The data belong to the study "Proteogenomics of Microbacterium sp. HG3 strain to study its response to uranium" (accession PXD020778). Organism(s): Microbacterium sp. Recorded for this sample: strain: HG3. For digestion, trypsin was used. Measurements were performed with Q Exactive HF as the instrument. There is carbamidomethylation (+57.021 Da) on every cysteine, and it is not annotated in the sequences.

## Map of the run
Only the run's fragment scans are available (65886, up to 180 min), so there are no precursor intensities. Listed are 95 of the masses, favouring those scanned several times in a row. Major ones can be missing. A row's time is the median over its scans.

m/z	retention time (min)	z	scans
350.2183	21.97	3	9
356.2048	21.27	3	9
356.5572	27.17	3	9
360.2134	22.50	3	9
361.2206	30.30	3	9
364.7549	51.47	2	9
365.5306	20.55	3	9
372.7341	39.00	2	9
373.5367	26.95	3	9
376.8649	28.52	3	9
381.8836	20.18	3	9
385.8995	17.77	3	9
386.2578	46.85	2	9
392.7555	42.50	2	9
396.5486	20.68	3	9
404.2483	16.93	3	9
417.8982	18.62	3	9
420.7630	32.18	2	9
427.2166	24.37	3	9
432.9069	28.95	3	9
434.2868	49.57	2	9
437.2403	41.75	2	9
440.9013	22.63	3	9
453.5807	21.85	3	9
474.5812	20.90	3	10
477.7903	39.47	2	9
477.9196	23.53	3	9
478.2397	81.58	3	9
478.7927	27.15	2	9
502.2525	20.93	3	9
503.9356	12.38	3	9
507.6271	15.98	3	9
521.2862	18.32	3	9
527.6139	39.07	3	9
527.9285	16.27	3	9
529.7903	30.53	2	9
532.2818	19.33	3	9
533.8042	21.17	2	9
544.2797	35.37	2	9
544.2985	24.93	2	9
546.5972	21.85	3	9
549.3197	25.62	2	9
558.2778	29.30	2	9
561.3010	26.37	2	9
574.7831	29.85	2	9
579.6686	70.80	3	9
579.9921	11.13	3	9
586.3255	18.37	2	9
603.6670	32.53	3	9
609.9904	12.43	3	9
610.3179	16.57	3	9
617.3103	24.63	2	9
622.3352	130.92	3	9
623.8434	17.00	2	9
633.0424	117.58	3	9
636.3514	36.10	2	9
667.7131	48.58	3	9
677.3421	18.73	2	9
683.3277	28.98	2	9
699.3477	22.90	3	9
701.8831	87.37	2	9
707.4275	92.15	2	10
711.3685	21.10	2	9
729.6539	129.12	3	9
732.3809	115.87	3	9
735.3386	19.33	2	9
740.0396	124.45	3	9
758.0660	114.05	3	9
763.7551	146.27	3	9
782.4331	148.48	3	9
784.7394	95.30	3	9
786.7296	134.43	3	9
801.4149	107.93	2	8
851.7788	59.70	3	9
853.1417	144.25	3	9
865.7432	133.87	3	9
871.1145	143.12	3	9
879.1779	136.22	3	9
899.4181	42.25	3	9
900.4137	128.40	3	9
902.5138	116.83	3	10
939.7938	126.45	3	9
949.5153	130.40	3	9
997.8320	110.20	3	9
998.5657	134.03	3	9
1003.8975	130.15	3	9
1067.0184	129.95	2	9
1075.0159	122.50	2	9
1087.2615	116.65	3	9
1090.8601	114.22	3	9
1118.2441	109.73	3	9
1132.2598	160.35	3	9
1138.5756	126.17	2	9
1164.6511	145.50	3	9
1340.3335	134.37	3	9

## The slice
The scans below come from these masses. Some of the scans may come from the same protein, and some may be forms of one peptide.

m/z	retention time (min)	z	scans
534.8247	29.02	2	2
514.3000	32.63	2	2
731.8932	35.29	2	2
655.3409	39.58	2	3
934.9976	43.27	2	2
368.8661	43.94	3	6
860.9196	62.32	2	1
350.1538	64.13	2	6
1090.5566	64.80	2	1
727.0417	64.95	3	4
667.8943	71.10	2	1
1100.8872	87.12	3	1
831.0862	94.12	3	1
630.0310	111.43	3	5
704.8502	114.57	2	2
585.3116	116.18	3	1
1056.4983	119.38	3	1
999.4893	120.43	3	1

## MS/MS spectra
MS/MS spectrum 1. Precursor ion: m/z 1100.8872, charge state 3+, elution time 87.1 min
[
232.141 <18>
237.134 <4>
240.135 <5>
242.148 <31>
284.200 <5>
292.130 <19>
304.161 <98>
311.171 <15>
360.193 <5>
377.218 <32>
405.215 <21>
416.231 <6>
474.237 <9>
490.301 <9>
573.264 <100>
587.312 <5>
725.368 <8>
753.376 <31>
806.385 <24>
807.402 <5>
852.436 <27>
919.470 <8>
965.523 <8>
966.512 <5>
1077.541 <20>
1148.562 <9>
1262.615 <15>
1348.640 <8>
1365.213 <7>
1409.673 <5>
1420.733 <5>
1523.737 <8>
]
Suggested sequence: VTGWTAHVIEQAGSNALIRPLSFYDGPDER picked at isotope +1 [55%]; other [45%]
Annotated peaks: 237.134: HV internal; 240.135: b3-18; 304.161: y2; 573.264: y5; 753.376: b7; 852.436: b8; 965.523: b9

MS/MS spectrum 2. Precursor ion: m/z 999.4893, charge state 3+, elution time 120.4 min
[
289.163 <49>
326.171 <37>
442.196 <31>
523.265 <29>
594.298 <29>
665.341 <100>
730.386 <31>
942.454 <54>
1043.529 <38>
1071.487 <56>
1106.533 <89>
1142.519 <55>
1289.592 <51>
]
Suggested sequence: AAIDGTPVSAIVGDDPVEFAENYAAAYGGR [45%]; AALDGTPVSAIVGDDPVEFAENYAAAYGGR [45%]
Protein: DUF1048 domain-containing protein (NMQ05_00720, A0ACD4B5X4, Microbacterium maritypicum)
Annotated peaks for the leading candidate: 289.163: y3; 326.171: PVE internal; 523.265: y5; 594.298: y6; 665.341: y7; 942.454: y9; 1071.487: y10; 1142.519: y11; 1289.592: y12

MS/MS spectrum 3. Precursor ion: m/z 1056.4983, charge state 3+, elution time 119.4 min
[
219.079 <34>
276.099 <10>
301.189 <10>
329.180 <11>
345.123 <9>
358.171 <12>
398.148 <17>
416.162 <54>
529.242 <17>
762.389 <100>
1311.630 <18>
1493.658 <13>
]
Suggested sequence: SMGSALGTDDGWQTVWSLLERDPASNAFR [60%]; other [40%]
Annotated peaks: 219.079: b2; 276.099: b3; 329.180: QTV internal; 345.123: b4-18; 416.162: b5-18; 529.242: b6-18; 762.389: y7

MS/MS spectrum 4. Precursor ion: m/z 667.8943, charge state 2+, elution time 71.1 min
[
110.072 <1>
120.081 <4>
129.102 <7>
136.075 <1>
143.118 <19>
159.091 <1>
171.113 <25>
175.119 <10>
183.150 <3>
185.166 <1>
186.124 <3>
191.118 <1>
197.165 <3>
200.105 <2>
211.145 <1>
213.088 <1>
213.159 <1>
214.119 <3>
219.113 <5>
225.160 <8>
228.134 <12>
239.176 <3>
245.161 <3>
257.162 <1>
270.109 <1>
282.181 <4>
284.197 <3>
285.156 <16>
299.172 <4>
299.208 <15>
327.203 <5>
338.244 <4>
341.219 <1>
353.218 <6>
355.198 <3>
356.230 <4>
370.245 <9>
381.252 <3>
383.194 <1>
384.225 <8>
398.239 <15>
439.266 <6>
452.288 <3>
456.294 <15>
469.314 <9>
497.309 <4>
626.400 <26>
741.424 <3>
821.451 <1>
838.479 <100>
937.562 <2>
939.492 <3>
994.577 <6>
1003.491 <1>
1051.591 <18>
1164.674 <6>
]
Suggested sequence: AVLGGVPDGIPLAR [99%]
Protein: Alpha/beta hydrolase (NMQ05_17625, A0ACD4B601, Microbacterium maritypicum)
Annotated peaks: 143.118: a2; 171.113: b2; 175.119: y1; 183.150: IP-28 internal; 185.166: VL-28 internal; 211.145: IP internal; 213.088: PD internal; 213.159: VL internal; 214.119: GGV internal; 228.134: LGG internal; 270.109: PDG internal; 282.181: PLA internal; 284.197: b3; 327.203: VLGG internal; 341.219: b4; 370.245: a5; 381.252: GIPL internal; 383.194: PDGI internal; 398.239: b5; 439.266: y4-17; 456.294: y4; 469.314: a6; 497.309: b6; 626.400: y6; 741.424: y7; 821.451: y8-17; 838.479: y8; 994.577: y10; 1051.591: y11; 1164.674: y12

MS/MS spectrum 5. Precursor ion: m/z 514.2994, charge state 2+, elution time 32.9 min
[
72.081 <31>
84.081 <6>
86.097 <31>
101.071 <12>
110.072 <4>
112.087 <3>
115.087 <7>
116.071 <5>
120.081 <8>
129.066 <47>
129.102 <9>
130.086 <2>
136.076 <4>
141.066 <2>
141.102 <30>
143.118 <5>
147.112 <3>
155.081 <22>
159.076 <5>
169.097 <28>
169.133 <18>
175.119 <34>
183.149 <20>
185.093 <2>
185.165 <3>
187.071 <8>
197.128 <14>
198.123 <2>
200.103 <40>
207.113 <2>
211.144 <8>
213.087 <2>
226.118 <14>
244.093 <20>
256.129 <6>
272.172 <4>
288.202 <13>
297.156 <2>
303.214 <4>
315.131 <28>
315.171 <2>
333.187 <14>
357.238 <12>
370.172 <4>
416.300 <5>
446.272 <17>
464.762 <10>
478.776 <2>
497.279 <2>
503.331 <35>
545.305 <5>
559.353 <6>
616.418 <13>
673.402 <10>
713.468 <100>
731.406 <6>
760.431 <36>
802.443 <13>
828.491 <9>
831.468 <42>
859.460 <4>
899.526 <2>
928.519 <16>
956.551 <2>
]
Suggested sequence: VPASNLLGTR [99%]
Annotated peaks: 72.081: immonium V; 86.097: immonium L/I; 112.087: immonium R-17; 169.133: a2; 175.119: y1; 197.128: b2; 256.129: PAS internal; 333.187: y3; 370.172: PASN internal; 446.272: y4; 464.762: y9^2; 559.353: y5; 673.402: y6; 760.431: y7; 831.468: y8; 928.519: y9

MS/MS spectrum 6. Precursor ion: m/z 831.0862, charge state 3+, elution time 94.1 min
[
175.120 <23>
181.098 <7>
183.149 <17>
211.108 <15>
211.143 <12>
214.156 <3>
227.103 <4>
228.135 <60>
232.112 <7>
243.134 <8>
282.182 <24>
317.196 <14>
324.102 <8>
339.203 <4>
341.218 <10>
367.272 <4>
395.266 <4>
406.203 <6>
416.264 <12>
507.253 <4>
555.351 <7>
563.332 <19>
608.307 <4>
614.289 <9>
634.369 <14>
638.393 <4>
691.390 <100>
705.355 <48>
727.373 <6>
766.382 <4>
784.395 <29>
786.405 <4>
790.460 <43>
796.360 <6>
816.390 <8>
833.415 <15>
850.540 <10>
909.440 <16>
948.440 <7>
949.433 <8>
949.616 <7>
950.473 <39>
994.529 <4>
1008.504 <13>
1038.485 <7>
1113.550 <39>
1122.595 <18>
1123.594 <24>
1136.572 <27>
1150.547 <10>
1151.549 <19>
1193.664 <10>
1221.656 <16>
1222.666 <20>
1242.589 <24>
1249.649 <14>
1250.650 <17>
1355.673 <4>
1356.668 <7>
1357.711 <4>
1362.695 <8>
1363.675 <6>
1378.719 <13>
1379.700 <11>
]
Suggested sequence: VQLSAAHTAEQIEYCVGAFVAAR [99%]
Annotated peaks: 175.120: y1; 211.108: b2-17; 228.135: b2; 243.134: IE internal; 317.196: y3; 324.102: YC internal; 341.218: b3; 416.264: y4; 563.332: y5; 634.369: y6; 691.390: y7; 790.460: y8; 833.415: y15-18^2; 950.473: y9; 1008.504: b10; 1038.485: b19^2; 1113.550: y10; 1136.572: b11; 1150.547: b22-17^2; 1221.656: a12; 1222.666: a12 iso1; 1242.589: y11; 1249.649: b12; 1250.650: b12 iso1; 1355.673: y12; 1378.719: b13

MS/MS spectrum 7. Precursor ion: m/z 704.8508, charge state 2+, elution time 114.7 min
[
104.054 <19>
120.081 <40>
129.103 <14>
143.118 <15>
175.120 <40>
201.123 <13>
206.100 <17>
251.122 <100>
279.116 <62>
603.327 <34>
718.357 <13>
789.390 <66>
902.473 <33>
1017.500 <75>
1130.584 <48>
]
Suggested sequence: MFLDIADIWER [50%]; MFLDIADLWER [20%]; MFIDIADLWER [20%]; MFLDLADLWER [5%]
Protein: DUF1048 domain-containing protein (NMQ05_00720, A0ACD4B5X4, Microbacterium maritypicum)
Annotated peaks for the leading candidate: 104.054: immonium M; 120.081: immonium F; 175.120: y1; 251.122: a2; 279.116: b2; 603.327: y4; 718.357: y5; 789.390: y6; 902.473: y7; 1017.500: y8; 1130.584: y9

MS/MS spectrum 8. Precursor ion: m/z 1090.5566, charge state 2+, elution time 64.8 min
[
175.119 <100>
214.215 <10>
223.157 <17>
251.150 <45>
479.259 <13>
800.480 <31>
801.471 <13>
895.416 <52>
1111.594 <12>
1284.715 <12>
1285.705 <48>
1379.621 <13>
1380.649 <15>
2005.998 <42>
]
Suggested sequence: HLIDEATDAAAVGDLAGLRDR picked at isotope +1 [35%]; other [65%]
Annotated peaks: 175.119: y1; 223.157: a2; 251.150: b2; 479.259: b4; 800.480: y7; 895.416: b8; 1284.715: y13; 1379.621: b14

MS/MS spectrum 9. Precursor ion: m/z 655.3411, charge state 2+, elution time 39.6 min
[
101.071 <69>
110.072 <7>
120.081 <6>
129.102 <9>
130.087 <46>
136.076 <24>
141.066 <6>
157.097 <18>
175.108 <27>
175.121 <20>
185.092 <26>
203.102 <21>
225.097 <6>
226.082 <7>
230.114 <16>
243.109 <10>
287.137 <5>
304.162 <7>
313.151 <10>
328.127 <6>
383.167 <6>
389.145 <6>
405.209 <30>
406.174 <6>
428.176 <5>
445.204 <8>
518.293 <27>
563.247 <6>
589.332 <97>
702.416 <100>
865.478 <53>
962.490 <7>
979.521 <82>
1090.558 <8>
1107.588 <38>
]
Suggested sequence: TTQNYIALTER [99%]
Protein: Alpha/beta hydrolase (NMQ05_17625, A0ACD4B601, Microbacterium maritypicum)
Annotated peaks: 101.071: immonium Q; 136.076: immonium Y; 175.108: a2; 175.121: y1; 185.092: b2-18; 203.102: b2; 230.114: TQ internal; 243.109: QN internal; 287.137: y2-17; 304.162: y2; 313.151: b3-18; 405.209: y3; 406.174: QNY internal; 428.176: b4-17; 445.204: b4; 518.293: y4; 589.332: y5; 702.416: y6; 865.478: y7; 962.490: y8-17; 979.521: y8; 1090.558: y9-17; 1107.588: y9

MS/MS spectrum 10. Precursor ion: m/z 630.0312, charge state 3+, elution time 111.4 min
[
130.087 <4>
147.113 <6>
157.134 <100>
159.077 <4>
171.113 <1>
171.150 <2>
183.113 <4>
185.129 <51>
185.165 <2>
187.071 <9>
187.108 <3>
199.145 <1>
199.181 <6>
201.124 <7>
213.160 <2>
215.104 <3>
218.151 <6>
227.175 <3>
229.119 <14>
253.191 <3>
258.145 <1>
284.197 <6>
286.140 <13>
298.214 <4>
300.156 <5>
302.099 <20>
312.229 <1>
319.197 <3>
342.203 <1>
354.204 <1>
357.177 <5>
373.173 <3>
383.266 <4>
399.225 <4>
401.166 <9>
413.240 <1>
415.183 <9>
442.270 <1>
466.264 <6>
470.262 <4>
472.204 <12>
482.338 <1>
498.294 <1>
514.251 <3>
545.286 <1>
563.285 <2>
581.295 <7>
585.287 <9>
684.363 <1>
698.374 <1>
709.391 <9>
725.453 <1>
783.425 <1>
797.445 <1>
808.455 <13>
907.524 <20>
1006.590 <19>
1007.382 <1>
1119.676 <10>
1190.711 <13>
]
Suggested sequence: ALLDADVALVVVKDFTAK [99%]
Annotated peaks: 130.087: y1-17; 147.113: y1; 157.134: a2; 159.077: DA-28 internal; 171.113: VA internal; 171.150: VV-28 internal; 185.129: b2; 185.165: LV-28 internal; 187.071: DA internal; 187.108: DV-28 internal; 199.145: VV internal; 199.181: LL-28 internal; 201.124: y2-17; 213.160: LV internal; 215.104: DV internal; 218.151: y2; 227.175: LL internal; 229.119: LD internal; 284.197: VAL internal; 286.140: ADV internal; 298.214: b3; 300.156: LDA internal; 302.099: DAD internal; 312.229: LVV internal; 319.197: y3; 342.203: LLD internal; 357.177: ADVA internal; 383.266: VALV internal; 399.225: DVAL internal; 401.166: DADV internal; 413.240: b4; 415.183: LDAD internal; 466.264: y4; 563.285: y5-18; 581.295: y5; 698.374: b7; 709.391: y6; 808.455: y7; 907.524: y8; 1006.590: y9; 1119.676: y10; 1190.711: y11

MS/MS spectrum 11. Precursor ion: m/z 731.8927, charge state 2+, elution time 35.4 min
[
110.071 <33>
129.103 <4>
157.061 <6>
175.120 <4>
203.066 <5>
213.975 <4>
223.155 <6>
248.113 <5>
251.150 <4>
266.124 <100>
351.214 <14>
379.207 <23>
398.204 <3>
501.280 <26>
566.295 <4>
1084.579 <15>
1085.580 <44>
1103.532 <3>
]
Suggested sequence: AGHIPTAQSVPWAK [60%]; other [40%]
Protein: Sulfurtransferase (NMQ05_08525, A0ACD4BAV4, Microbacterium maritypicum), if the peptide is right
Annotated peaks: 110.071: immonium H; 129.103: y1-18; 223.155: HI-28 internal; 248.113: b3-18; 251.150: HI internal; 266.124: b3; 351.214: a4; 379.207: b4; 398.204: PTAQ internal; 501.280: y4; 1084.579: y10

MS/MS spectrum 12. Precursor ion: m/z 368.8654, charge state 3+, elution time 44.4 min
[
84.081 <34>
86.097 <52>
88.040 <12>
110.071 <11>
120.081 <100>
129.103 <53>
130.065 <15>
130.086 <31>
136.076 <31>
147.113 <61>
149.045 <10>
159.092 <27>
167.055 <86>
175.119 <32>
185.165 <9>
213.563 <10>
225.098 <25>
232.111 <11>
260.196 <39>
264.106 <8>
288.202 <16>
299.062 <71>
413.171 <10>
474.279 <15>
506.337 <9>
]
Suggested sequence: SSHTWFVLK [99%]
Protein: a variant or close relative of Sulfurtransferase (NMQ05_08525, A0ACD4BAV4, Microbacterium maritypicum)
Annotated peaks: 84.081: immonium K-17; 86.097: immonium L/I; 110.071: immonium H; 120.081: immonium F; 129.103: y1-18; 130.086: y1-17; 147.113: y1; 159.092: immonium W; 225.098: SH internal; 260.196: y2; 413.171: b4; 506.337: y4

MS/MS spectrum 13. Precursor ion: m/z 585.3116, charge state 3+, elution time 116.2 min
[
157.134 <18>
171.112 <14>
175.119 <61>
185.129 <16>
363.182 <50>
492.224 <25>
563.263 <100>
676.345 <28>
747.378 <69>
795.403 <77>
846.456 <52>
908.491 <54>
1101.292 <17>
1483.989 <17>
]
Suggested sequence: VPGNDLQALVALAEGMR [99%]
Protein: Alpha/beta hydrolase (NMQ05_17625, A0ACD4B601, Microbacterium maritypicum)
Annotated peaks: 157.134: AL-28 internal; 171.112: VA internal; 175.119: y1; 185.129: AL internal; 363.182: y3; 492.224: y4; 563.263: y5; 676.345: y6; 747.378: y7; 795.403: b8; 846.456: y8; 908.491: b9

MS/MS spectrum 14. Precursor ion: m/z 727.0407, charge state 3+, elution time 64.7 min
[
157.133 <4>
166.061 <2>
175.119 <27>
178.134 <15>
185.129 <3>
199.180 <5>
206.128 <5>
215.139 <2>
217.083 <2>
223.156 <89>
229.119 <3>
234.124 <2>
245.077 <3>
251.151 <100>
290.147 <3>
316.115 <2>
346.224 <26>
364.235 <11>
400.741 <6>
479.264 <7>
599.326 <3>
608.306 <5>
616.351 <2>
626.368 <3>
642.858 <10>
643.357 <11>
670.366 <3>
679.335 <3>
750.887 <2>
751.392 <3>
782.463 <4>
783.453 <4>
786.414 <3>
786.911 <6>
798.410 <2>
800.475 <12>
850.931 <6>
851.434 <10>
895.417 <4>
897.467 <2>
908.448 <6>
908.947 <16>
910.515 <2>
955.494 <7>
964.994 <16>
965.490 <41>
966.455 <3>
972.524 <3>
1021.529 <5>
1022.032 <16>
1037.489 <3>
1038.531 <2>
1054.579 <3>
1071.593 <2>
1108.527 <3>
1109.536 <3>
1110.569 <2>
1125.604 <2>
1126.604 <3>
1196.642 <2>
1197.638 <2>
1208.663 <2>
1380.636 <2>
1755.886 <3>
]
Suggested sequence: HLIDEATDAAAVGDLAGLRDR [99%]
Annotated peaks: 157.133: LA-28 internal; 175.119: y1; 185.129: LA internal; 217.083: TD internal; 223.156: a2; 229.119: ID internal; 245.077: DE internal; 251.151: b2; 290.147: y2; 316.115: DEA internal; 346.224: b3-18; 364.235: b3; 400.741: y7^2; 479.264: b4; 599.326: y5-17; 608.306: b5; 616.351: y5; 642.858: y13^2; 643.357: y13^2 iso1; 670.366: y6-17; 679.335: b6; 750.887: y15^2; 751.392: y15^2 iso1; 782.463: y7-18; 783.453: y7-17; 786.414: y16^2; 800.475: y7; 850.931: y17^2; 851.434: y17^2 iso1; 895.417: b8; 908.448: y18^2; 955.494: y9-17; 964.994: y19^2; 966.455: b9; 972.524: y9; 1021.529: y20^2; 1037.489: b10; 1071.593: y10; 1108.527: b11; 1109.536: b11 iso1; 1125.604: y11-17; 1126.604: y11-17 iso1; 1196.642: y12-17; 1197.638: y12-17 iso1

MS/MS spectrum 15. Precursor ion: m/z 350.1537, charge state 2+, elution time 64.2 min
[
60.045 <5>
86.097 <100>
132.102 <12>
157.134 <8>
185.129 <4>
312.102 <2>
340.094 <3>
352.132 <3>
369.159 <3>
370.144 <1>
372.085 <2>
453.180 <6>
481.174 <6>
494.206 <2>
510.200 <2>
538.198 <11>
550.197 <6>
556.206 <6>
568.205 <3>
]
Suggested sequence: unidentified

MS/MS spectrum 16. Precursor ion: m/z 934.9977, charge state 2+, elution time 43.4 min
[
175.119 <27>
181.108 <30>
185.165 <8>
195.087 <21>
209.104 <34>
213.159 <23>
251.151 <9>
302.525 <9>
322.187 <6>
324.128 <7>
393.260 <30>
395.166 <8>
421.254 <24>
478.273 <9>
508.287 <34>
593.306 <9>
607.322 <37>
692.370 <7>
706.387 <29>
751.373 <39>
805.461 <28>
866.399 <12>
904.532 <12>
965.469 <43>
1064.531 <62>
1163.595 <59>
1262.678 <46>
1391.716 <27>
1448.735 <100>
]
Suggested sequence: VIAHGEVVVVDQDYAVR [99%]
Annotated peaks: 175.119: y1; 181.108: AH-28 internal; 185.165: a2; 195.087: HG internal; 209.104: AH internal; 213.159: b2; 322.187: IAH internal; 324.128: HGE internal; 393.260: a4; 395.166: AHGE internal; 421.254: b4; 478.273: b5; 508.287: y4; 607.322: b6; 706.387: b7; 751.373: y6; 805.461: b8; 866.399: y7; 904.532: b9; 965.469: y8; 1064.531: y9; 1163.595: y10; 1262.678: y11; 1391.716: y12; 1448.735: y13

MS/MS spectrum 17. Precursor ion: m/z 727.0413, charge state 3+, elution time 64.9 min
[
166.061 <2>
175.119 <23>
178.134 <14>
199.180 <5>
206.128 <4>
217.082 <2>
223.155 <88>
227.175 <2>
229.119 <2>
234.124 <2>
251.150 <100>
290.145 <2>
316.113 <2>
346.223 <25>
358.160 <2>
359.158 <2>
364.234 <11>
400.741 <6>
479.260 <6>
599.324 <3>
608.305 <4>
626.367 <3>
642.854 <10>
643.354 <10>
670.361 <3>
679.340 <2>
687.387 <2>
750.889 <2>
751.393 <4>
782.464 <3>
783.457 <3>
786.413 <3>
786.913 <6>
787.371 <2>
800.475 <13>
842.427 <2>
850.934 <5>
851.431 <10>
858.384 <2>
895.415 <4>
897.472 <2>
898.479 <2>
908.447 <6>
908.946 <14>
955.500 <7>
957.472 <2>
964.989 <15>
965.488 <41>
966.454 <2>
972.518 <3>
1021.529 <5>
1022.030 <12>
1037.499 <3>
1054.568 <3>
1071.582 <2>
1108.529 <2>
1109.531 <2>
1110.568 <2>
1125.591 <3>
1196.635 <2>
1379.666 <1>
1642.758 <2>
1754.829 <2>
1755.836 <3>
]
The same precursor as scan 14 and at about the same time. The peaks in common include scan 14's y10, y13^2, y15^2, y16^2, y17^2, y18^2, y19^2 and y20^2.
Suggested sequence: HLIDEATDAAAVGDLAGLRDR [99%]
Annotated peaks: 175.119: y1; 199.180: LI-28 internal; 217.082: TD internal; 223.155: a2; 227.175: LI internal; 229.119: ID internal; 251.150: b2; 290.145: y2; 316.113: DEA internal; 346.223: b3-18; 358.160: IDE internal; 359.158: ATDA internal; 364.234: b3; 400.741: y7^2; 479.260: b4; 599.324: y5-17; 608.305: b5; 642.854: y13^2; 643.354: y13^2 iso1; 670.361: y6-17; 679.340: b6; 687.387: y6; 750.889: y15^2; 751.393: y15^2 iso1; 782.464: y7-18; 783.457: y7-17; 786.413: y16^2; 786.913: y16^2 iso1; 800.475: y7; 842.427: y17-17^2; 850.934: y17^2; 851.431: y17^2 iso1; 895.415: b8; 898.479: y8-17; 908.447: y18^2; 955.500: y9-17; 964.989: y19^2; 966.454: b9; 972.518: y9; 1021.529: y20^2; 1037.499: b10; 1054.568: y10-17; 1071.582: y10; 1108.529: b11; 1109.531: b11 iso1; 1125.591: y11-17; 1196.635: y12-17

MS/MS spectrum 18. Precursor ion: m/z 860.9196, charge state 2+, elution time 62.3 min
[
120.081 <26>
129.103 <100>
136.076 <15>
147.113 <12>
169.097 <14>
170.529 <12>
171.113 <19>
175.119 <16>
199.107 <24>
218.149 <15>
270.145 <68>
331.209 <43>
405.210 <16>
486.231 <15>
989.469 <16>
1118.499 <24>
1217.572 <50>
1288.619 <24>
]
Suggested sequence: TPAYAVEWDADGNIAK [90%]
Annotated peaks: 129.103: y1-18; 136.076: immonium Y; 147.113: y1; 169.097: PA internal; 171.113: a2; 199.107: b2; 218.149: y2; 270.145: b3; 405.210: AYAV internal; 486.231: b5-18; 989.469: y9; 1118.499: y10; 1217.572: y11; 1288.619: y12

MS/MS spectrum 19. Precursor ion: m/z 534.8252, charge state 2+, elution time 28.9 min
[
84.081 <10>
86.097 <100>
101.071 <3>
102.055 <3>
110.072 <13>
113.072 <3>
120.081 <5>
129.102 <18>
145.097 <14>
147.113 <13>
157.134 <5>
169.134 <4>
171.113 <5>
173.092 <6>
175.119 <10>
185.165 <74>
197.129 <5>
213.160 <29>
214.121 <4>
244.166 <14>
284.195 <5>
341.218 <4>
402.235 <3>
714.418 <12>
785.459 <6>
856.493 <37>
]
Suggested sequence: IVAAVNVSAPK [99%]
Protein: IclR family transcriptional regulator (PWF71_11645, A0AAJ5SI93, Microbacterium maritypicum)
Annotated peaks: 84.081: immonium K-17; 86.097: immonium L/I; 129.102: y1-18; 147.113: y1; 171.113: VA internal; 185.165: a2; 213.160: b2; 214.121: VN internal; 244.166: y2; 284.195: b3; 341.218: VAAV internal; 402.235: y4; 714.418: y7; 785.459: y8; 856.493: y9

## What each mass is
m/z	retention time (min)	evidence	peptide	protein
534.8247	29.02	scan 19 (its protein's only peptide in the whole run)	IVAAVNVSAPK	IclR family transcriptional regulator (A0AAJ5SI93) (rests on one peptide)
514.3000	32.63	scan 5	VPASNLLGTR	-
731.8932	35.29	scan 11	AGHIPTAQSVPWAK (uncertain)	Sulfurtransferase (A0ACD4BAV4), if the peptide is right
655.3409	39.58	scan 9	TTQNYIALTER	Alpha/beta hydrolase (A0ACD4B601)
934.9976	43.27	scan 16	VIAHGEVVVVDQDYAVR	-
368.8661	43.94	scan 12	SSHTWFVLK	a variant or close relative of Sulfurtransferase (A0ACD4BAV4)
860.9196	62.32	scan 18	TPAYAVEWDADGNIAK	-
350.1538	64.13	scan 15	no label	-
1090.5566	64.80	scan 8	HLIDEATDAAAVGDLAGLRDR picked at isotope +1 (only a guess)	-
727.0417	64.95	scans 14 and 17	HLIDEATDAAAVGDLAGLRDR	-
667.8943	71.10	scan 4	AVLGGVPDGIPLAR	Alpha/beta hydrolase (A0ACD4B601)
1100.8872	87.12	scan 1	VTGWTAHVIEQAGSNALIRPLSFYDGPDER picked at isotope +1 (uncertain)	-
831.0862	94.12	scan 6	VQLSAAHTAEQIEYCVGAFVAAR	-
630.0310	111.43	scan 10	ALLDADVALVVVKDFTAK	-
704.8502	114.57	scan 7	MFLDIADIWER (I or L uncertain)	DUF1048 domain-containing protein (A0ACD4B5X4)
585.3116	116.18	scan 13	VPGNDLQALVALAEGMR	Alpha/beta hydrolase (A0ACD4B601)
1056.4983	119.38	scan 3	SMGSALGTDDGWQTVWSLLERDPASNAFR (uncertain)	-
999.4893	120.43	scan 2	AAIDGTPVSAIVGDDPVEFAENYAAAYGGR (I or L uncertain)	DUF1048 domain-containing protein (A0ACD4B5X4)

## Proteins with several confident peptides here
- Scans 2 and 7: 2 peptides of DUF1048 domain-containing protein (NMQ05_00720, A0ACD4B5X4, Microbacterium maritypicum). These scans cover residues 59-99 of its 122 residues.
- Scans 4, 9 and 13: 3 peptides of Alpha/beta hydrolase (NMQ05_17625, A0ACD4B601, Microbacterium maritypicum). These scans cover residues 135-148 and 168-195 of its 266 residues.